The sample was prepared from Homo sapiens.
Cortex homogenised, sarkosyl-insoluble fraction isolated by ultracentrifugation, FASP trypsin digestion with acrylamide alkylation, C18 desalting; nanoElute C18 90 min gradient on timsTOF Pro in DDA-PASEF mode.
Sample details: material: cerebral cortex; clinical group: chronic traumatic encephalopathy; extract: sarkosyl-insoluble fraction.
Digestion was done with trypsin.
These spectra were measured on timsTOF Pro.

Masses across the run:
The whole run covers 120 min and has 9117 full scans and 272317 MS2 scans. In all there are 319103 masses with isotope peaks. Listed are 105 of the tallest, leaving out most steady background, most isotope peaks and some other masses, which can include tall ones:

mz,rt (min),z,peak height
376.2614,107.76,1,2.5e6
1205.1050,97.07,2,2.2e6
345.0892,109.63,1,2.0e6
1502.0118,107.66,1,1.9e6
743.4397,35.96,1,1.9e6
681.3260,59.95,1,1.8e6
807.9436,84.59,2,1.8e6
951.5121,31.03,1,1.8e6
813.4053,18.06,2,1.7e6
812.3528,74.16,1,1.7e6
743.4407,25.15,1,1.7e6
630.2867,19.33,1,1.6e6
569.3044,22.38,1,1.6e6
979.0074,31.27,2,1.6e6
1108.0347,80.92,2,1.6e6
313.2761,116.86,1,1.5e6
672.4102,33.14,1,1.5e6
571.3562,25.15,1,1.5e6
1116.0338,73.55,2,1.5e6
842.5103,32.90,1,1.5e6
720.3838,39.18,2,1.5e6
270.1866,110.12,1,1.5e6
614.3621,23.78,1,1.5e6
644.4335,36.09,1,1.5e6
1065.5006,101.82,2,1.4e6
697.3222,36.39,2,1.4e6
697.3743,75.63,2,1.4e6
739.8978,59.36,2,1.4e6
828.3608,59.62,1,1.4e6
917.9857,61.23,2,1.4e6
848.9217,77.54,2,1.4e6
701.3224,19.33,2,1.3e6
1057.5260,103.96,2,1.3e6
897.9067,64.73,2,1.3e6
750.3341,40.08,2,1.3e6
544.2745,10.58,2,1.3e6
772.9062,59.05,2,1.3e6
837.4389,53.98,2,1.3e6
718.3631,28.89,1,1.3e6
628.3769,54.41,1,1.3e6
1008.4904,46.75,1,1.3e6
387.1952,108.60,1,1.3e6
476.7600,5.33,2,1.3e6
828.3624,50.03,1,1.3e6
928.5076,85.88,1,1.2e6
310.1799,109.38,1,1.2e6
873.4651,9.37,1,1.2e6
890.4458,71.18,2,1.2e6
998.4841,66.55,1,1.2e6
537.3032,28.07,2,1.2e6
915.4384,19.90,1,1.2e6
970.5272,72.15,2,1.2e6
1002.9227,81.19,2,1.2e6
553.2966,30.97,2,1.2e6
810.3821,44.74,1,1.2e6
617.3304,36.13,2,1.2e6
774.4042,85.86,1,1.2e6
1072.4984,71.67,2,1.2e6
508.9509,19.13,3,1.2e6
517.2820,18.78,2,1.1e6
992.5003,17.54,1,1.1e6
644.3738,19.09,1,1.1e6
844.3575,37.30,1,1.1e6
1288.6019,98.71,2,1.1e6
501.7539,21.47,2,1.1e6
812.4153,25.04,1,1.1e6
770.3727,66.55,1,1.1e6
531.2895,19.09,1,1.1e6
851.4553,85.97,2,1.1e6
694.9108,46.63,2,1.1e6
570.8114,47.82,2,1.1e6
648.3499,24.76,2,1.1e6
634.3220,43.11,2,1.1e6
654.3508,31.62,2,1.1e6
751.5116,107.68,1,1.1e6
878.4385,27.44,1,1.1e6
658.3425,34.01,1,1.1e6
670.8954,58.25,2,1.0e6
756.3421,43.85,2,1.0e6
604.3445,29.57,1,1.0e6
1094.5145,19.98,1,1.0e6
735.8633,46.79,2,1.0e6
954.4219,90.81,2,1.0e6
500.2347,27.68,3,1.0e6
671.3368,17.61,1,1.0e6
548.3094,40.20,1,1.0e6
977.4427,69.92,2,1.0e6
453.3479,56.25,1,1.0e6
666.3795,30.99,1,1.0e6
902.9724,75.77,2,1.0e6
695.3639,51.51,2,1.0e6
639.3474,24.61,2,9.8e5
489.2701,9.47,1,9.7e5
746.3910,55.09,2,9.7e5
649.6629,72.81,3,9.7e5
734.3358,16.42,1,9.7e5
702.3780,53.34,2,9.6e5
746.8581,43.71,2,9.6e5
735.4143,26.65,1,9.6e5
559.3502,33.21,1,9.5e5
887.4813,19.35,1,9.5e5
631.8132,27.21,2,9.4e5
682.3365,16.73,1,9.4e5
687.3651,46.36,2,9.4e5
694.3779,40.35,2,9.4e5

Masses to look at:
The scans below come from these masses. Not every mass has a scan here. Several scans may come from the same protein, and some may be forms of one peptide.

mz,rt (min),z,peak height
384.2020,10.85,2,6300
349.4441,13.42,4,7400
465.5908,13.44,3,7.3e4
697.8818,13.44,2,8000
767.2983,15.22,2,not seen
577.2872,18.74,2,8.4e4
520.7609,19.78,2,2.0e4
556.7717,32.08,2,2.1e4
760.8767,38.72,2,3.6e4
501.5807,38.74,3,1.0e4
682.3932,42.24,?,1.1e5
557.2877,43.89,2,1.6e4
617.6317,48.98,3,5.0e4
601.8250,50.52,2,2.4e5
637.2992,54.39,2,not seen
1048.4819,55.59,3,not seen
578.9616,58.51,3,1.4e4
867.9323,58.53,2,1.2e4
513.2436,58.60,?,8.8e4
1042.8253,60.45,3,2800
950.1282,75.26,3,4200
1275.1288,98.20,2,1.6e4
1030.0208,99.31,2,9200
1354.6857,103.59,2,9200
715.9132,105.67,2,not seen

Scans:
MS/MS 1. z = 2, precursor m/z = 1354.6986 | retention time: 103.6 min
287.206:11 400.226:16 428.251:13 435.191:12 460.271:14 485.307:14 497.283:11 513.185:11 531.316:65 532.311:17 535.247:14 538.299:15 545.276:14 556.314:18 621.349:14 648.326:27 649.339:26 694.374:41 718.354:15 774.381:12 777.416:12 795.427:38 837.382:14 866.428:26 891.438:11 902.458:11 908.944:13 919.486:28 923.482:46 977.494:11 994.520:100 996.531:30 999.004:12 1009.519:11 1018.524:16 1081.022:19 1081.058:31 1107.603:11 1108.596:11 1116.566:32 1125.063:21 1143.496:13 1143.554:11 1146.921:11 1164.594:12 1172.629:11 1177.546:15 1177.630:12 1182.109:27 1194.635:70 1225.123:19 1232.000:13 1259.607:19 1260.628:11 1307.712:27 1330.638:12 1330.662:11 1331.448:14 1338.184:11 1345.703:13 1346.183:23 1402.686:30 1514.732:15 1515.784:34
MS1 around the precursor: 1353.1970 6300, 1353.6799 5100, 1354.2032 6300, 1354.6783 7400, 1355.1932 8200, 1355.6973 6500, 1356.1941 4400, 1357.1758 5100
Labelled peaks: 994.520 is y9, 1194.635 is y11, 531.316 is y5, 923.482 is y8, 694.374 is y6, 795.427 is y7, 1307.712 is y12, 1346.183 is parent-NH3++, 1259.607 is b13, 556.314 is b6, 538.299 is b6-H2O, 460.271 is y4, 1345.703 is parent-H2O++, 1177.630 is y11-NH3, 1330.638 is b14, 777.416 is y7-H2O, 977.494 is y9-NH3, 902.458 is b10, 1107.603 is y10
Proposed peptide: VVAQGTGSTTDLEAALSIAQTYALSQL
Reliability: 99%
Alternative assignments: none
Protein: Alanine--tRNA ligase, mitochondrial (AARS2, Q5JTZ9)

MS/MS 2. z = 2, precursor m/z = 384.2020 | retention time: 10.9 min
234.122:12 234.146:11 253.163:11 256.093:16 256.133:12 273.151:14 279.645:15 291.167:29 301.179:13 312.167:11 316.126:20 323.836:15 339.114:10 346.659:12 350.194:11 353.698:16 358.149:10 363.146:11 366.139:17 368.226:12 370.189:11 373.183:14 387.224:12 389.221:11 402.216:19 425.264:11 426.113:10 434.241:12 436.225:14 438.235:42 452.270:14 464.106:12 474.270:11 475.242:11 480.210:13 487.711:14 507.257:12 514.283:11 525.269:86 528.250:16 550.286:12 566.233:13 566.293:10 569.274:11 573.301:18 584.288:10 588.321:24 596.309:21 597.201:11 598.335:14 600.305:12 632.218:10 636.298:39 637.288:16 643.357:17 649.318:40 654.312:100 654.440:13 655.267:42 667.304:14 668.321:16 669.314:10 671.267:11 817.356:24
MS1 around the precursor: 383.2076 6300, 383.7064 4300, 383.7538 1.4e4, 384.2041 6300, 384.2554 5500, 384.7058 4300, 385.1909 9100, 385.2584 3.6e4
Labelled peaks: 654.312 is y6, 525.269 is y5, 438.235 is y4, 636.298 is y6-H2O, 291.167 is y3, 637.288 is y6-NH3, 507.257 is y5-H2O, 234.146 is y2
Proposed peptide: IESFGSK
Reliability: 90%
Alternative assignments: none
Protein: Peptidyl-prolyl cis-trans isomerase F, mitochondrial (PPIF, P30405)

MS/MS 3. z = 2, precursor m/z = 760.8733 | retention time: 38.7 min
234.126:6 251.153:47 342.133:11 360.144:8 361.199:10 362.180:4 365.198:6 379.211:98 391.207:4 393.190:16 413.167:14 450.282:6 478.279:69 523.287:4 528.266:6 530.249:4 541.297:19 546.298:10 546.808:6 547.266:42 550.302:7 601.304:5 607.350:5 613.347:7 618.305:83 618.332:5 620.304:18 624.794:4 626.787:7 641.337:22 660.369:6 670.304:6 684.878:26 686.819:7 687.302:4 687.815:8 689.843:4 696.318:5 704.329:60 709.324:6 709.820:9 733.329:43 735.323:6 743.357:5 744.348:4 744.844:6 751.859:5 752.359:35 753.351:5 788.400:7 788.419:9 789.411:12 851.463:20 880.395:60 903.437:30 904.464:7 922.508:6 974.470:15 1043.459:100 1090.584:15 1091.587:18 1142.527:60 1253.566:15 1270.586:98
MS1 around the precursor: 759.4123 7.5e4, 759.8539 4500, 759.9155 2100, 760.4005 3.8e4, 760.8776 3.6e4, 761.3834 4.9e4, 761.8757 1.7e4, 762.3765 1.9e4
Labelled peaks: 1043.459 is y8, 1270.586 is y10, 379.211 is b3, 618.305 is y5, 478.279 is b4, 880.395 is y7, 704.329 is y11++, 1142.527 is y9, 251.153 is b2, 733.329 is y6, 547.266 is y4, 752.359 is parent-NH3++, 903.437 is b7, 641.337 is b5, 1253.566 is y10-NH3, 974.470 is b8, 361.199 is b3-H2O, 788.400 is b6, 613.347 is a5, 626.787 is y10-H2O++, 450.282 is a4, 751.859 is parent-H2O++, 362.180 is b3-NH3, 530.249 is y4-NH3
Proposed peptide: LHQVYFDAPTC(+71.04)R
Reliability: 99%
Alternative assignments: none
Protein: Synaptophysin (SYP, P08247)

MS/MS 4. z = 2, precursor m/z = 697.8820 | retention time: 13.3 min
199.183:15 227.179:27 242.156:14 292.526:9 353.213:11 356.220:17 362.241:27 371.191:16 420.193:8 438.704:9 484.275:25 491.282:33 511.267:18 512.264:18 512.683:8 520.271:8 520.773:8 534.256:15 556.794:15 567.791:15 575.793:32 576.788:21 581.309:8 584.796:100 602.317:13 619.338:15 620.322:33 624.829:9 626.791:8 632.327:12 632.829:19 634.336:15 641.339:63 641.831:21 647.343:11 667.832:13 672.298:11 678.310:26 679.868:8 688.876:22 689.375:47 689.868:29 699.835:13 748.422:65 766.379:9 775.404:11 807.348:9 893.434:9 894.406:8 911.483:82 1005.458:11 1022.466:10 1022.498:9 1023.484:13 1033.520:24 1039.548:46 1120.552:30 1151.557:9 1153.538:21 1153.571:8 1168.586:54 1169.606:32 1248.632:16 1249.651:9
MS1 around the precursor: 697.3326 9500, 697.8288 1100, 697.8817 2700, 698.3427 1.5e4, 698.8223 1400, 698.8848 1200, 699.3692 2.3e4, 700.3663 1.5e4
Labelled peaks: 584.796 is y9++, 911.483 is y7, 748.422 is y6, 641.339 is y10++, 1168.586 is y9, 689.375 is parent-NH3++, 1039.548 is y8, 620.322 is y5, 491.282 is y4, 575.793 is y9-H2O++, 1120.552 is b9, 227.179 is b2, 362.241 is y3, 484.275 is b4, 1033.520 is b8, 688.876 is parent-H2O++, 632.829 is y10-NH3++, 511.267 is y8-H2O++, 356.220 is b3, 371.191 is internal-LEQ, 1248.632 is b10, 534.256 is internal-LEQY, 199.183 is a2, 602.317 is y5-H2O, 632.327 is y10-H2O++, 647.343 is b5, 624.829 is b10++, 1151.557 is y9-NH3, 520.271 is y8++, 520.773 is y8++ iso1
Proposed peptide: LLEQYKEESKK
Reliability: 99%
Alternative assignments: none
Protein: Heterogeneous nuclear ribonucleoprotein U (HNRNPU, Q00839)

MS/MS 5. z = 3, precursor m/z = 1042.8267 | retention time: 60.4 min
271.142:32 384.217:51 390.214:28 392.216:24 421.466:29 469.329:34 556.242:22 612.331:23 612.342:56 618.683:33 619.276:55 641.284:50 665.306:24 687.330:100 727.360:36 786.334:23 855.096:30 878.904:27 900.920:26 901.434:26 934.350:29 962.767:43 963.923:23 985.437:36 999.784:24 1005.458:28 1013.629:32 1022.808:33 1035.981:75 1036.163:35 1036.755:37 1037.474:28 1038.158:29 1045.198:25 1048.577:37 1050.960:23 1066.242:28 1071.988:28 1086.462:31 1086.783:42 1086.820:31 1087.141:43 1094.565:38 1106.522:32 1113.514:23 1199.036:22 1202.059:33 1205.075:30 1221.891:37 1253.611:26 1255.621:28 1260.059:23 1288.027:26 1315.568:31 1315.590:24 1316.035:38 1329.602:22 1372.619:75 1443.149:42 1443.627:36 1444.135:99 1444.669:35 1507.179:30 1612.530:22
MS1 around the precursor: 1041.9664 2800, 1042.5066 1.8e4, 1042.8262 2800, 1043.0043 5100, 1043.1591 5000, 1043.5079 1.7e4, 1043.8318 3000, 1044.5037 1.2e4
Labelled peaks: 1035.981 is y22++, 1372.619 is y15, 619.276 is y7, 384.217 is b4, 1443.149 is y30++, 985.437 is b9, 727.360 is b7, 271.142 is internal-QAA, 1315.568 is y27++, 1507.179 is y31++, 390.214 is y4, 900.920 is y19++, 1113.514 is b11, 612.331 is b6
Proposed peptide: LQAALDDEEAGGRPAMEPGNGSLDLGGDSAGR
Reliability: 90%
Alternative assignments: none
Protein: Heterogeneous nuclear ribonucleoprotein U (HNRNPU, Q00839)

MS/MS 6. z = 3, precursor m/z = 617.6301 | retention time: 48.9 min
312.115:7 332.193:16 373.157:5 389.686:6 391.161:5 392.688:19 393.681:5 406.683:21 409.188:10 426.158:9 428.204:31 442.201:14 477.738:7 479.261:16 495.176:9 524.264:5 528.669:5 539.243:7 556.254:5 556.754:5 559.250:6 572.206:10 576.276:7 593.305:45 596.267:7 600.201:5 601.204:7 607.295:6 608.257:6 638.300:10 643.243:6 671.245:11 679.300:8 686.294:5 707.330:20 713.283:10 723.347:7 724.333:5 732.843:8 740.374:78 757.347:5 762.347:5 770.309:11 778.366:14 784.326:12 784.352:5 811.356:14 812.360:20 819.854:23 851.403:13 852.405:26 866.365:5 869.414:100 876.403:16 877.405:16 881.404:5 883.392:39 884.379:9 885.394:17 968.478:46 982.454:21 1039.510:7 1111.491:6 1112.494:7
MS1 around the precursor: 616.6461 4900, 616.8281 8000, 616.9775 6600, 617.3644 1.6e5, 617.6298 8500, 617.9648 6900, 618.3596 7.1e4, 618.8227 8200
Labelled peaks: 869.414 is y7, 740.374 is y6, 968.478 is y8, 593.305 is y5, 883.392 is b7, 852.405 is y7-NH3, 819.854 is y13++, 406.683 is b6++, 982.454 is b8, 812.360 is b6, 332.193 is y3, 479.261 is y4, 876.403 is y14++, 442.201 is b7++, 811.356 is y13-NH3++, 851.403 is y7-H2O, 638.300 is b5, 409.188 is internal-FNF, 426.158 is internal-C(+71.04)HN, 732.843 is y12++, 1112.494 is b9 iso1, 1039.510 is y9, 576.276 is y5-NH3, 723.347 is y6-NH3, 312.115 is internal-C(+71.04)H, 539.243 is internal-LC(+71.04)HN, 1111.491 is b9, 607.295 is y10++, 866.365 is b7-NH3, 556.754 is b9++ iso1, 600.201 is internal-C(+71.04)HNC(+71.04), 724.333 is y12-NH3++, 556.254 is b9++, 524.264 is b4, 391.161 is internal-EFN
Proposed peptide: VLC(+71.04)HNC(+71.04)AVEFNFGQK
Reliability: 99%
Alternative assignments: none
Protein: Heterogeneous nuclear ribonucleoprotein U (HNRNPU, Q00839)

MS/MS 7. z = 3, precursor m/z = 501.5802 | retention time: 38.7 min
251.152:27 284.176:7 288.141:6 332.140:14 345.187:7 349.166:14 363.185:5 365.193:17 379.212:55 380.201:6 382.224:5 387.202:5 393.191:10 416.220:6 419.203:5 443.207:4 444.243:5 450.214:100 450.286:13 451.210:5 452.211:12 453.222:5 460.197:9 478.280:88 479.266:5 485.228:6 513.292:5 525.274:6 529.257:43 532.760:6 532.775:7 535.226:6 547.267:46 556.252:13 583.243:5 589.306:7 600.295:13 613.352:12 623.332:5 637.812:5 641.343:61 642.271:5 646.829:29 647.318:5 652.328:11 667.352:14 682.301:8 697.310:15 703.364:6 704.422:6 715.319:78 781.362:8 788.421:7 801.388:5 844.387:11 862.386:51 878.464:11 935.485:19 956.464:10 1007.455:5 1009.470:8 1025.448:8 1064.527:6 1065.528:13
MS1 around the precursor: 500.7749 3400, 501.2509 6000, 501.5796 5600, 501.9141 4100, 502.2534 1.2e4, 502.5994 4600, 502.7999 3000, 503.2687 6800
Against scan 3, the neutral mass is about 18.01 Da lighter. Recurring here: that scan's b2, b3, b4, b5 and y4. Moved by the same mass: that scan's b8 to 956.464, y6 to 715.319, y7 to 862.386, y8 to 1025.448.
Labelled peaks: 450.214 is y3, 478.280 is b4, 715.319 is y6, 641.343 is b5, 379.212 is b3, 862.386 is y7, 547.267 is y4, 529.257 is y4-H2O, 251.152 is b2, 365.193 is internal-HQV, 697.310 is y6-H2O, 332.140 is y2-NH3, 349.166 is y2, 450.286 is a4, 600.295 is y5-H2O, 844.387 is y7-H2O, 956.464 is b8, 1025.448 is y8, 788.421 is b6, 623.332 is b5-H2O, 1007.455 is y8-H2O
Proposed peptide: LHQVYFD(-18.01)APTC(+71.04)R
Reliability: 55%
Alternative assignments: LHQVYFDAPT(-18.01)C(+71.04)R (prob. 5%)
Same sequence; the site is what is uncertain.
Protein: Synaptophysin (SYP, P08247), if the peptide is right

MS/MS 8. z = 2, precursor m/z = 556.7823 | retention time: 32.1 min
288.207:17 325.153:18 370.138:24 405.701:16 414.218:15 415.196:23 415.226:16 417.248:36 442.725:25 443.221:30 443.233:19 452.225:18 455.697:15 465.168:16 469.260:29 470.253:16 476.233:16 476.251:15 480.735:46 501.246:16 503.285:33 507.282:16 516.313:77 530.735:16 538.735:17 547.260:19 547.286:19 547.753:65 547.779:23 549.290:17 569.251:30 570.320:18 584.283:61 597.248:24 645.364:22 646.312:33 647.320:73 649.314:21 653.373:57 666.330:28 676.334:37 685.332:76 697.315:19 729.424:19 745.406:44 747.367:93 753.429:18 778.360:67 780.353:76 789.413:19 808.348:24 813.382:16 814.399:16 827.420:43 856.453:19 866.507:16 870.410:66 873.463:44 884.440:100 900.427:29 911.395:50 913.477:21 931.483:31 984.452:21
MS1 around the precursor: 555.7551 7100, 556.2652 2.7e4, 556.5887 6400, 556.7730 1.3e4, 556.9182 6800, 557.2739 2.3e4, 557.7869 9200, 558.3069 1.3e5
Labelled peaks: 884.440 is y7, 516.313 is y4, 653.373 is y5, 827.420 is y6, 417.248 is y3, 569.251 is a5, 442.725 is y7++, 597.248 is b5, 547.779 is parent-H2O++, 288.207 is y2, 405.701 is y6-NH3++, 414.218 is y6++
Proposed peptide: DLGC(+71.04)HVELR
Reliability: 99%
Alternative assignments: none
Protein: Armadillo repeat-containing protein 6 (ARMC6, Q6NXE6)
Probably mixed in: QNGQTDFFR, 2+, precursor 556.76. Ions: 469.260 is y3, 584.283 is y4, 685.332 is y5, 870.410 is y7, 984.452 is y8

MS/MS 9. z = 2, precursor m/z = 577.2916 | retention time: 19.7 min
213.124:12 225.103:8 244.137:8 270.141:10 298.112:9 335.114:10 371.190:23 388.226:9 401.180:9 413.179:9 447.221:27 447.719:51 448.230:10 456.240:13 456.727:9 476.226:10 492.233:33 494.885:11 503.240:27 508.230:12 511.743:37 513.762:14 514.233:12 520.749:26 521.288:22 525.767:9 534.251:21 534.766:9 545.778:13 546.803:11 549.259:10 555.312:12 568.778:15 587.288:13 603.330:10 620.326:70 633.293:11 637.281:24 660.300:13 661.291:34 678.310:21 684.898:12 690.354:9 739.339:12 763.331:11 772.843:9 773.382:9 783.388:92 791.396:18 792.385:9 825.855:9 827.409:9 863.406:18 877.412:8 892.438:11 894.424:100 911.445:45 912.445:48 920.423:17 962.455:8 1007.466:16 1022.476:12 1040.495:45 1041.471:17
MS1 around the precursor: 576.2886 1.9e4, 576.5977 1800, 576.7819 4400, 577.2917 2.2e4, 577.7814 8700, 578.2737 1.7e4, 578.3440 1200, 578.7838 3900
Labelled peaks: 894.424 is y7-NH3, 783.388 is y6, 620.326 is y5, 447.719 is y7-NH3++, 912.445 is y7 iso1, 911.445 is y7, 1040.495 is y8, 511.743 is y8-H2O++, 492.233 is y4, 447.221 is y7-H2O++, 520.749 is y8++, 371.190 is b3, 534.251 is b4, 791.396 is b6, 920.423 is b7, 1007.466 is b8, 568.778 is parent-NH3++, 1022.476 is y8-H2O, 892.438 is a7, 773.382 is b6-H2O
Proposed peptide: LEQYKEESK
Reliability: 99%
Alternative assignments: none
Protein: Heterogeneous nuclear ribonucleoprotein U (HNRNPU, Q00839)

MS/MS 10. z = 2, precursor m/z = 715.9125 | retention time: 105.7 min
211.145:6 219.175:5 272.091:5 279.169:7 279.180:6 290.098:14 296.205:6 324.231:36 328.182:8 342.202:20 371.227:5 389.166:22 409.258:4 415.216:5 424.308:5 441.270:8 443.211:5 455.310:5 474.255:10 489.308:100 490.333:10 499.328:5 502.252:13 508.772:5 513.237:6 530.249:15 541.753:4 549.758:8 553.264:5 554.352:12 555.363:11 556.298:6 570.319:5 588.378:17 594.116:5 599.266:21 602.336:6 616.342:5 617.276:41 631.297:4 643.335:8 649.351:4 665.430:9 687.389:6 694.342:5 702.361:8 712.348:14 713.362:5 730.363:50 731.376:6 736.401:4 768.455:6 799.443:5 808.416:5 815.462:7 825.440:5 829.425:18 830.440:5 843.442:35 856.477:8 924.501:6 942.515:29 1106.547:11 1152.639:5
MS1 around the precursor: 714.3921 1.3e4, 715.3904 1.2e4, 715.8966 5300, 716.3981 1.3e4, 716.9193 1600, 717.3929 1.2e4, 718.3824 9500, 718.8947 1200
Labelled peaks: 489.308 is y4, 730.363 is b7, 617.276 is b6, 324.231 is internal-PIL, 843.442 is b8, 942.515 is b9, 389.166 is b4, 599.266 is b6-H2O, 342.202 is internal-LDI, 588.378 is y5, 712.348 is b7-H2O, 290.098 is b3, 502.252 is b5, 474.255 is a5, 441.270 is internal-VLDI, 279.169 is y2, 924.501 is b9-H2O, 211.145 is internal-PI, 825.440 is b8-H2O, 415.216 is internal-SDVL, 1152.639 is b11, 272.091 is b3-H2O, 443.211 is internal-DVLD
Proposed peptide: SSDVLDILVPILF
Reliability: 99%
Alternative assignments: none
Protein: Protein HID1 (HID1, Q8IV36)

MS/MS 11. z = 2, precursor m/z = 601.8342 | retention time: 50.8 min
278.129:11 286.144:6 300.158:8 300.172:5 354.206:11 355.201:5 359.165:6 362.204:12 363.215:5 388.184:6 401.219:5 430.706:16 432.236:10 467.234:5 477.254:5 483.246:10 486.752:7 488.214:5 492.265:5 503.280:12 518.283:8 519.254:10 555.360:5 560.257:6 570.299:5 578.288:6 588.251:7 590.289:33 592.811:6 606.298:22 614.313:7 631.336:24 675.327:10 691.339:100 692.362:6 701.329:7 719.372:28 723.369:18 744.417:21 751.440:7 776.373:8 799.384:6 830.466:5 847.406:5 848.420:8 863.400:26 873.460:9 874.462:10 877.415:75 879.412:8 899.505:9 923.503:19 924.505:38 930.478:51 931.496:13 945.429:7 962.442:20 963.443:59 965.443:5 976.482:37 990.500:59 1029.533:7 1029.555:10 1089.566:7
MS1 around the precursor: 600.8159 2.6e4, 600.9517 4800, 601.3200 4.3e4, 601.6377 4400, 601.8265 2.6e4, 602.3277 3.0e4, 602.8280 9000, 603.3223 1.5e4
Labelled peaks: 691.339 is y6, 877.415 is y7, 990.500 is y8, 590.289 is y5, 430.706 is y7-NH3++, 519.254 is y4, 899.505 is b8, 1089.566 is y9, 486.752 is y8-H2O++, 388.184 is y3-NH3, 401.219 is internal-LWT
Proposed peptide: IVLWTANTER
Reliability: 99%
Alternative assignments: none
Protein: Inositol-3-phosphate synthase 1 (ISYNA1, Q9NPH2)

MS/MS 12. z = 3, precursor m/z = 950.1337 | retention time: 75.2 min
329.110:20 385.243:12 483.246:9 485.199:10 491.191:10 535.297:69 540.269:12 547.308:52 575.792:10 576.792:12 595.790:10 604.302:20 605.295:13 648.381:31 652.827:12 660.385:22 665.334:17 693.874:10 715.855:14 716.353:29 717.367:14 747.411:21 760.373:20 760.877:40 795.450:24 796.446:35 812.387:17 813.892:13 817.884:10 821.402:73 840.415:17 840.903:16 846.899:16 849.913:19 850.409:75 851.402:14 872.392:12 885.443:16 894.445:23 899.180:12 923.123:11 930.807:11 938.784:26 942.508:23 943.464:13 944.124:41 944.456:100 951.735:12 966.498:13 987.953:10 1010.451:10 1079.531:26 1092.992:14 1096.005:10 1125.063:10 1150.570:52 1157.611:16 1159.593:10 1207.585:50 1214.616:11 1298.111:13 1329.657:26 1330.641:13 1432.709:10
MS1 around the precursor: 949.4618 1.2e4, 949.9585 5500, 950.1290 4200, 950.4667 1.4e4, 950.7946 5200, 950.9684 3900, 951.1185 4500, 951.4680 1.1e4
Labelled peaks: 944.456 is parent-NH3+++, 821.402 is y14++, 535.297 is y4, 547.308 is b6, 1150.570 is b12, 1207.585 is b13, 944.124 is parent-H2O+++, 648.381 is y5, 1079.531 is b11, 1329.657 is y11, 795.450 is y6, 942.508 is y7, 894.445 is b9, 660.385 is b7, 747.411 is b8, 760.373 is b16++, 604.302 is b13++, 849.913 is y15++, 665.334 is y11++, 812.387 is y14-H2O++, 1157.611 is y9, 840.903 is y15-H2O++, 885.443 is y16++, 715.855 is y12++, 1298.111 is y25-NH3++, 540.269 is b11++, 652.827 is b14++, 1214.616 is y10, 575.792 is b12++, 595.790 is b13-NH3++, 485.199 is internal-PNTN(+0.98)G, 817.884 is b17++, 483.246 is b10++
Proposed peptide: HVGPGVLSM(+15.99)ANAGPNTN(+0.98)GSQFFIC(+71.04)TIK
Reliability: 99%
Alternative assignments: none
Protein: Peptidyl-prolyl cis-trans isomerase F, mitochondrial (PPIF, P30405)

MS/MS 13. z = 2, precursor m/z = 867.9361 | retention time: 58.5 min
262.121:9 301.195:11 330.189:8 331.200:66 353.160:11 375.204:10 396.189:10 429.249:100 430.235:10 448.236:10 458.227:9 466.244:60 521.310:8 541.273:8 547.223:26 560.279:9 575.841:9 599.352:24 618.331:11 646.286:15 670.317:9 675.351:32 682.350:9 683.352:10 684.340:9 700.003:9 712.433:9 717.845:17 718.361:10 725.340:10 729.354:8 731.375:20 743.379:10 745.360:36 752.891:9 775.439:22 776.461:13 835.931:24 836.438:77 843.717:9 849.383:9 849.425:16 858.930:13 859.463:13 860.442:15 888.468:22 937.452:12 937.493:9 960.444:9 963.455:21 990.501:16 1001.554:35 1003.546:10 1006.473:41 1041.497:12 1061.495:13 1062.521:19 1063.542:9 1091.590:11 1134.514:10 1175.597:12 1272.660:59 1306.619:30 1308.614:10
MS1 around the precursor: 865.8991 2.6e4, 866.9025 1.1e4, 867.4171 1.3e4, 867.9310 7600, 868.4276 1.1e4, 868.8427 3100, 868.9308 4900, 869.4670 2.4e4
Labelled peaks: 429.249 is y5, 745.360 is b6, 1306.619 is b11, 547.223 is b4, 599.352 is y7, 835.931 is parent-CH4SO++, 990.501 is y10, 646.286 is b5, 858.930 is parent-H2O++, 859.463 is y9, 430.235 is y9++, 712.433 is y8
Proposed peptide: KDC(+71.04)EVVMM(+15.99)IGLPGAGK
Reliability: 85%
Alternative assignments: KDC(+71.04)EVVM(+15.99)MIGLPGAGK (prob. 5%)
Same sequence; the site is what is uncertain.
Protein: Heterogeneous nuclear ribonucleoprotein U (HNRNPU, Q00839)

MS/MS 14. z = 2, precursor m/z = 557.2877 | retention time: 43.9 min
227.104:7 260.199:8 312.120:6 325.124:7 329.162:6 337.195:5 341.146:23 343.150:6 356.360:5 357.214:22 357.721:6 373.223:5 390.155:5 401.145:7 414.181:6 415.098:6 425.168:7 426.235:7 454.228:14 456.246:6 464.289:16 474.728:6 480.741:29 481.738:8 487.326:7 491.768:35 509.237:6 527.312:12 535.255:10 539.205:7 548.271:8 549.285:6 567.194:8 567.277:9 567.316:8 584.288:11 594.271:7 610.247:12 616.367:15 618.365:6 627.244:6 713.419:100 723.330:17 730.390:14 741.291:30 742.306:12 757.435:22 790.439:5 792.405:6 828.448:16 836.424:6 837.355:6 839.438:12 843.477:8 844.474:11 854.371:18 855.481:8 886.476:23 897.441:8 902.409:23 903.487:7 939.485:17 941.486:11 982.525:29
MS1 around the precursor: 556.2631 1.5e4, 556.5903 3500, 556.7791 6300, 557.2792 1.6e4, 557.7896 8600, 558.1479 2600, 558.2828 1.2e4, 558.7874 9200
Labelled peaks: 713.419 is y6, 491.768 is y9++, 741.291 is b7, 982.525 is y9, 341.146 is internal-PEN, 357.214 is y6++, 854.371 is b8, 828.448 is y7, 616.367 is y5, 454.228 is internal-PENI, 567.316 is internal-PENII, 548.271 is parent-H2O++, 260.199 is y2, 425.168 is internal-T(-18.01)DPE, 487.326 is y4, 401.145 is b4, 837.355 is b8-NH3, 456.246 is y8++, 627.244 is b6
Proposed peptide: MAT(-18.01)DPENIIK
Reliability: 85%
Alternative assignments: none
Protein: Synaptophysin (SYP, P08247)

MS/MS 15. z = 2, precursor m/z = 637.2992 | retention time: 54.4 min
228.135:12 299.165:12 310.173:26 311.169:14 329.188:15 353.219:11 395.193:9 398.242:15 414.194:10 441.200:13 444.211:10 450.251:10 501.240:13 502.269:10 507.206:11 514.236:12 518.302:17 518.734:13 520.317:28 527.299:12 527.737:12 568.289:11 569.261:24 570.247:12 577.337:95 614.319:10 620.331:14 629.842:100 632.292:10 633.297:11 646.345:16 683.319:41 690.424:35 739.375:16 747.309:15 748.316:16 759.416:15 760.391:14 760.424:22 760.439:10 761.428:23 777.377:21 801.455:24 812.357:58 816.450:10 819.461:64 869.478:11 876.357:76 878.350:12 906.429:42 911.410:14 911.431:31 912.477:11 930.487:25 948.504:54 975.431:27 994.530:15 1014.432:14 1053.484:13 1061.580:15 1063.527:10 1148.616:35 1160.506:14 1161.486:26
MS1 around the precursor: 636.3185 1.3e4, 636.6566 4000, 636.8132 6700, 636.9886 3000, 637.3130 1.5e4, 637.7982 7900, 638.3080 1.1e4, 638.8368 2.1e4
Labelled peaks: 906.429 is y7, 777.377 is y6, 501.240 is y4, 518.734 is y8-NH3++, 1053.484 is y8, 614.319 is y5
Proposed peptide: GYFEYIEE(-18.01)NK
Reliability: 15%
Alternative assignments: GYFEYIE(-18.01)ENK (prob. 15%)
Same sequence; the site is what is uncertain.
Protein: Heterogeneous nuclear ribonucleoprotein U (HNRNPU, Q00839), if the peptide is right

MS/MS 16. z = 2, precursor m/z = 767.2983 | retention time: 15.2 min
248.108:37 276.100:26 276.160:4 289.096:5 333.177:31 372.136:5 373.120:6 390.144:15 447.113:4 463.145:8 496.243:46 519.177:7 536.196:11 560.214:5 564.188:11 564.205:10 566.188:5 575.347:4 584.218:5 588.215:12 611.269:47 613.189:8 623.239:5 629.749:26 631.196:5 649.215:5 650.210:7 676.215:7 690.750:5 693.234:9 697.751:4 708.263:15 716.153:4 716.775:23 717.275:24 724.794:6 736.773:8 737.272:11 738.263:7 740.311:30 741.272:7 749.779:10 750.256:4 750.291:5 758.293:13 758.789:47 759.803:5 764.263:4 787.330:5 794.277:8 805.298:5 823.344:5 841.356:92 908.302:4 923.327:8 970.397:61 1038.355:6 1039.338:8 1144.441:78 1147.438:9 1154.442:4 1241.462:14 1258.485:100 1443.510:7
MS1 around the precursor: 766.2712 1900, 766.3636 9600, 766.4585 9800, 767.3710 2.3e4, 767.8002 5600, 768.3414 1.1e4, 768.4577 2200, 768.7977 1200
Labelled peaks: 1258.485 is y10, 841.356 is y7, 1144.441 is y9, 970.397 is y8, 758.789 is parent-NH3++, 611.269 is y5, 496.243 is y4, 248.108 is a2, 333.177 is y3, 740.311 is y6, 629.749 is y10++, 276.100 is b2, 717.275 is y11++ iso1, 716.775 is y11++, 708.263 is y11-NH3++, 390.144 is b3, 1241.462 is y10-NH3, 758.293 is parent-H2O++, 536.196 is a4, 564.188 is b4, 564.205 is y9-NH3++, 693.234 is b5, 794.277 is b6, 463.145 is internal-C(+71.04)NC(+71.04), 923.327 is b7, 676.215 is b5-NH3, 1038.355 is b8, 373.120 is b3-NH3, 372.136 is b3-H2O, 823.344 is y7-H2O, 289.096 is internal-C(+71.04)N, 276.160 is y2
Proposed peptide: TC(+71.04)NC(+71.04)ETEDYGEK
Reliability: 99%
Alternative assignments: none
Protein: Heterogeneous nuclear ribonucleoprotein U (HNRNPU, Q00839)

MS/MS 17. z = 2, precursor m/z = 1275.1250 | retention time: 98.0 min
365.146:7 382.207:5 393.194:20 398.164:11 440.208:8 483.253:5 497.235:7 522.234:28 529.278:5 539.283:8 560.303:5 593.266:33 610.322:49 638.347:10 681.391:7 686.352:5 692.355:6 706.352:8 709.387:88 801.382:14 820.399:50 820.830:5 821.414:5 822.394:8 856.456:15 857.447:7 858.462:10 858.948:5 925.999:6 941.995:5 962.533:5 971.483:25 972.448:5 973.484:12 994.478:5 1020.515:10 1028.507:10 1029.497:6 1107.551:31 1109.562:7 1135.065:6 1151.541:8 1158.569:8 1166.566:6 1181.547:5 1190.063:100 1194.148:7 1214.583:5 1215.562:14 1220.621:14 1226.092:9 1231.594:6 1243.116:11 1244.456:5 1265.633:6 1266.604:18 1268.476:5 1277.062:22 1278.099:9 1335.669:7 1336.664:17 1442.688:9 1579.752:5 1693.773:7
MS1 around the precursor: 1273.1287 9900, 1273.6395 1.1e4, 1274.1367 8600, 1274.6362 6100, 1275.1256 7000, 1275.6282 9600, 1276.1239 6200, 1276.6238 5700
Labelled peaks: 1190.063 is y21++, 709.387 is b7, 820.399 is y7, 610.322 is b6, 593.266 is y5, 1107.551 is y10, 522.234 is y4, 971.483 is b9, 393.194 is y3, 1266.604 is parent-NH3++, 856.456 is b8, 1220.621 is y11, 1243.116 is parent-CH4SO++, 398.164 is internal-APND, 1028.507 is b10, 1020.515 is y9, 1442.688 is b13, 706.352 is y6, 539.283 is internal-PNDLV, 1335.669 is y12, 1693.773 is y15, 497.235 is b5, 681.391 is a7, 692.355 is b7-NH3, 382.207 is b4, 1214.583 is b11, 686.352 is internal-PNDLVF, 1181.547 is y21-NH3++
Proposed peptide: VAPNDLVFDGWDISSLNLAEAM(+15.99)R
Reliability: 99%
Alternative assignments: none
Protein: Inositol-3-phosphate synthase 1 (ISYNA1, Q9NPH2)

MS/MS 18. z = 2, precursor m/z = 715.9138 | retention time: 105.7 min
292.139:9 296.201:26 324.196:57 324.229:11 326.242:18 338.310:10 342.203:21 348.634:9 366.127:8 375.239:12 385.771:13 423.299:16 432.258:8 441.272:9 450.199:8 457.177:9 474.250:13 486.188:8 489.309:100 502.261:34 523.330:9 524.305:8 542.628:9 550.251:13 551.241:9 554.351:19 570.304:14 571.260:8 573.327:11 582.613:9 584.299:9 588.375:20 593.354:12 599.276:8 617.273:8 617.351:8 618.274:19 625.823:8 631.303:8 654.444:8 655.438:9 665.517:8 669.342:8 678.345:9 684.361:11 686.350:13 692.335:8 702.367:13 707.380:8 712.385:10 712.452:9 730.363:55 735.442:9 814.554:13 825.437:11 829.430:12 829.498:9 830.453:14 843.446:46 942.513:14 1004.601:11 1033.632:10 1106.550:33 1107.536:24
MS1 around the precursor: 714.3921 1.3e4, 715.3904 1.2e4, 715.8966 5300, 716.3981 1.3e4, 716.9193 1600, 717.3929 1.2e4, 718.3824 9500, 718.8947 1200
The same precursor as scan 10 and at about the same time. The peaks in common include that scan's b6, b7, b8, b9, y4 and y5.
Labelled peaks: 489.309 is y4, 730.363 is b7, 843.446 is b8, 342.203 is internal-LDI, 588.375 is y5, 326.242 is internal-ILV, 423.299 is internal-ILVP, 942.513 is b9, 814.554 is y7, 702.367 is a7, 324.229 is internal-PIL, 825.437 is b8-H2O, 441.272 is internal-VLDI, 617.273 is b6
Proposed peptide: SSDVLDILVPILF
Reliability: 75%
Alternative assignments: none
Protein: Protein HID1 (HID1, Q8IV36), if the peptide is right

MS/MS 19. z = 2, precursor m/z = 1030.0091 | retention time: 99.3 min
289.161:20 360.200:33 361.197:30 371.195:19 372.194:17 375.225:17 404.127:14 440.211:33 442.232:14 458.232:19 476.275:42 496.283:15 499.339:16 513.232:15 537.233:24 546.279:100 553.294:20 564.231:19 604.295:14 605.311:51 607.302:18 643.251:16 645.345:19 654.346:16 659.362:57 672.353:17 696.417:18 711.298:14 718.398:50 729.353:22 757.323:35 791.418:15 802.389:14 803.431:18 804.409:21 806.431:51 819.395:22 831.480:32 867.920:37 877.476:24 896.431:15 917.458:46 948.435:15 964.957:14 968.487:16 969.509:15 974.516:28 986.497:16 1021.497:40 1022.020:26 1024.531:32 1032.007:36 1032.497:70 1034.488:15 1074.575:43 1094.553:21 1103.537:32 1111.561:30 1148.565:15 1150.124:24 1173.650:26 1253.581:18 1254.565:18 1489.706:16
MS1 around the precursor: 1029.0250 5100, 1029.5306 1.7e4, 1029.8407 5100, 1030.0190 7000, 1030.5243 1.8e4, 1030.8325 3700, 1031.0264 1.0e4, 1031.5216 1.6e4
Labelled peaks: 546.279 is y5, 659.362 is y6, 806.431 is y7, 1021.497 is parent-NH3++, 360.200 is y4, 1024.531 is y9, 1111.561 is y10, 877.476 is y8, 819.395 is b8, 1094.553 is y10-NH3, 289.161 is y3, 1253.581 is b12, 948.435 is b9
Proposed peptide: (+27.99)-LSASSLTMESFAFLWAGGR
Reliability: 55%
Alternative assignments: LS(+27.99)ASSLTMESFAFLWAGGR (prob. 5%); LSAS(+27.99)SLTMESFAFLWAGGR (prob. 5%); LSASS(+27.99)LTMESFAFLWAGGR (prob. 5%)
Same sequence; the site is what is uncertain.
Protein: Heterogeneous nuclear ribonucleoprotein U (HNRNPU, Q00839), if the peptide is right

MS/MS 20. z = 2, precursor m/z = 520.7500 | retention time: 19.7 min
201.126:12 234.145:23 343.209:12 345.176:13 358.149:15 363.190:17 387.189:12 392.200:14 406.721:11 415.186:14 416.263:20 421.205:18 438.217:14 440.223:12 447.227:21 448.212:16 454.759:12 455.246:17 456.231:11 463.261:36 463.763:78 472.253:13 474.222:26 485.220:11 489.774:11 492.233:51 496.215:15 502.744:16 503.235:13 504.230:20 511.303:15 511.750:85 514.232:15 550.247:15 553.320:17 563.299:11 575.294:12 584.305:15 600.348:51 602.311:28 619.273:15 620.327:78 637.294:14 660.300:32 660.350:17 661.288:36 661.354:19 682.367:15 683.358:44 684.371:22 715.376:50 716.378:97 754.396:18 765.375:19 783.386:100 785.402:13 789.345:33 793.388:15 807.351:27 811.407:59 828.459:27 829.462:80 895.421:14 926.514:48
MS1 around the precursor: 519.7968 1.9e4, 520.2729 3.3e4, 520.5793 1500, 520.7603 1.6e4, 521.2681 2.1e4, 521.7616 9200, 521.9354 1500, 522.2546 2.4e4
Relative to scan 9, this peptide measures about 113.08 Da lighter. Shared peaks include scan 9's y4, y5 and y6. Shifted by that mass: scan 9's b7 to 807.351 (b6 here).
Labelled peaks: 783.386 is y6, 511.750 is parent-H2O++, 620.327 is y5, 492.233 is y4, 661.288 is b5-NH3, 789.345 is b6-H2O, 660.300 is b5-H2O, 602.311 is y5-H2O, 807.351 is b6, 474.222 is y4-H2O, 234.145 is y2, 447.227 is y7-H2O++, 765.375 is y6-H2O, 363.190 is y3, 392.200 is y6++, 345.176 is y3-H2O, 387.189 is internal-KEE, 456.231 is y7++
Proposed peptide: EQYKEESK
Reliability: 99%
Alternative assignments: none
Protein: Heterogeneous nuclear ribonucleoprotein U (HNRNPU, Q00839)

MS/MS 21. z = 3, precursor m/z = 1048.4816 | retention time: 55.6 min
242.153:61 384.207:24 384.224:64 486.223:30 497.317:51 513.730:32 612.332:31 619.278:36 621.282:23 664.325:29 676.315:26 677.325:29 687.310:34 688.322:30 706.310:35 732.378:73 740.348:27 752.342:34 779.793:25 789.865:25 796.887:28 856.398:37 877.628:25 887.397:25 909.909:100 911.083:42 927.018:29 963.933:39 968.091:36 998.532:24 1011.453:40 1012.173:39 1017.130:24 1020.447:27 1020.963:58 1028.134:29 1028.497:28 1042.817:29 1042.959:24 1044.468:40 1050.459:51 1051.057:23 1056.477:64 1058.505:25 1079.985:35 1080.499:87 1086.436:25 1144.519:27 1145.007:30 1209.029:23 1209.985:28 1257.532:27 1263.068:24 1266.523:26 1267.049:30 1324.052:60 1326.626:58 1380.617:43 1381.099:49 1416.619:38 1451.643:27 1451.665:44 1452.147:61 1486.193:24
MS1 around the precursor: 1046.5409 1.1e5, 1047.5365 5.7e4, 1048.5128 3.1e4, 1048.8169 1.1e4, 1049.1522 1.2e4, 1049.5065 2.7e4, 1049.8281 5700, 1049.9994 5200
Against scan 5, the neutral mass is about 16.96 Da heavier. Shared peaks include that scan's b4, b6 and y7. Shifted by that mass, divided by the ion's charge: that scan's y22++ to 1044.468, y27++ to 1324.052, y30++ to 1451.643.
Labelled peaks: 384.224 is b4, 1056.477 is b10, 1452.147 is y30++ iso1, 242.153 is b2, 1324.052 is y27++, 1326.626 is b13, 1380.617 is y28++, 1044.468 is y22++, 1011.453 is b20-H2O++, 856.398 is b8, 968.091 is y30+++, 619.278 is y7, 1079.985 is y23++, 687.310 is y15++, 612.332 is b6, 1020.447 is b20++, 1144.519 is y24++, 1257.532 is y26-H2O++, 1451.643 is y30++, 1263.068 is b25++, 1209.029 is y25++
Proposed peptide: LQAALDDEEAGGRPAM(+15.99)EPGN(+0.98)GSLDLGGDSAGR
Reliability: 65%
Alternative assignments: LQAALDDEEAGGRPAMEP(+15.99)GN(+0.98)GSLDLGGDSAGR (prob. 10%); LQAALDDEEAGGRP(+15.99)AMEPGN(+0.98)GSLDLGGDSAGR (prob. 5%)
Same sequence; the site is what is uncertain.
Protein: Heterogeneous nuclear ribonucleoprotein U (HNRNPU, Q00839)

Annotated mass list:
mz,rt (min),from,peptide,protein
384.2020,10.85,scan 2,IESFGSK,PPIF
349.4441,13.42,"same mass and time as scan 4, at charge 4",LLEQYKEESKK,HNRNPU
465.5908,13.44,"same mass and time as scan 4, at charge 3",LLEQYKEESKK,HNRNPU
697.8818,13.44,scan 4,LLEQYKEESKK,HNRNPU
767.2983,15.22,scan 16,TC(+71.04)NC(+71.04)ETEDYGEK,HNRNPU
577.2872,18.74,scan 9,LEQYKEESK,HNRNPU
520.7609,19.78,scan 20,EQYKEESK,HNRNPU
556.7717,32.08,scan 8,DLGC(+71.04)HVELR,ARMC6
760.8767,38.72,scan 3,LHQVYFDAPTC(+71.04)R,SYP
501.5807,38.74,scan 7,LHQVYFD(-18.01)APTC(+71.04)R (uncertain),"SYP, if the peptide is right"
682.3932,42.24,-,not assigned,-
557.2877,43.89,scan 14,MAT(-18.01)DPENIIK,SYP
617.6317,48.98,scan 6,VLC(+71.04)HNC(+71.04)AVEFNFGQK,HNRNPU
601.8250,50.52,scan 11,IVLWTANTER,ISYNA1
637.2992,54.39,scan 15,GYFEYIEE(-18.01)NK (only a guess),"HNRNPU, if the peptide is right"
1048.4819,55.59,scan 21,LQAALDDEEAGGRPAM(+15.99)EPGN(+0.98)GSLDLGGDSAGR (site uncertain),HNRNPU
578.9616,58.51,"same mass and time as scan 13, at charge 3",KDC(+71.04)EVVMM(+15.99)IGLPGAGK (site uncertain),HNRNPU
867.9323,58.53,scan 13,KDC(+71.04)EVVMM(+15.99)IGLPGAGK (site uncertain),HNRNPU
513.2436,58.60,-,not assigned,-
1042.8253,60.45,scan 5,LQAALDDEEAGGRPAMEPGNGSLDLGGDSAGR,HNRNPU
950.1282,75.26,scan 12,HVGPGVLSM(+15.99)ANAGPNTN(+0.98)GSQFFIC(+71.04)TIK,PPIF
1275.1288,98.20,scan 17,VAPNDLVFDGWDISSLNLAEAM(+15.99)R,ISYNA1
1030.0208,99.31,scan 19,(+27.99)-LSASSLTMESFAFLWAGGR (uncertain),"HNRNPU, if the peptide is right"
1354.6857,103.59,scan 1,VVAQGTGSTTDLEAALSIAQTYALSQL,AARS2
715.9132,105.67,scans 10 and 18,SSDVLDILVPILF,HID1

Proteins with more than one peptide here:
- Scans 2 and 12: 2 peptides of Peptidyl-prolyl cis-trans isomerase F, mitochondrial (PPIF, P30405). These scans cover residues 134-160 and 184-190 of its 207 residues.
- Scans 3 and 14: 2 peptides of Synaptophysin (SYP, P08247). These scans cover residues 77-88 and 169-178 of its 313 residues. Scan 7 may belong here too.
- Scans 4, 5, 6, 9, 13, 16, 20 and 21: 7 peptides of Heterogeneous nuclear ribonucleoprotein U (HNRNPU, Q00839). These scans cover residues 38-69, 388-399, 448-462, 495-510 and 665-675 of its 825 residues. Scans 15 and 19 may belong here too.
- Scans 11 and 17: 2 peptides of Inositol-3-phosphate synthase 1 (ISYNA1, Q9NPH2). These scans cover residues 130-152 and 224-233 of its 558 residues.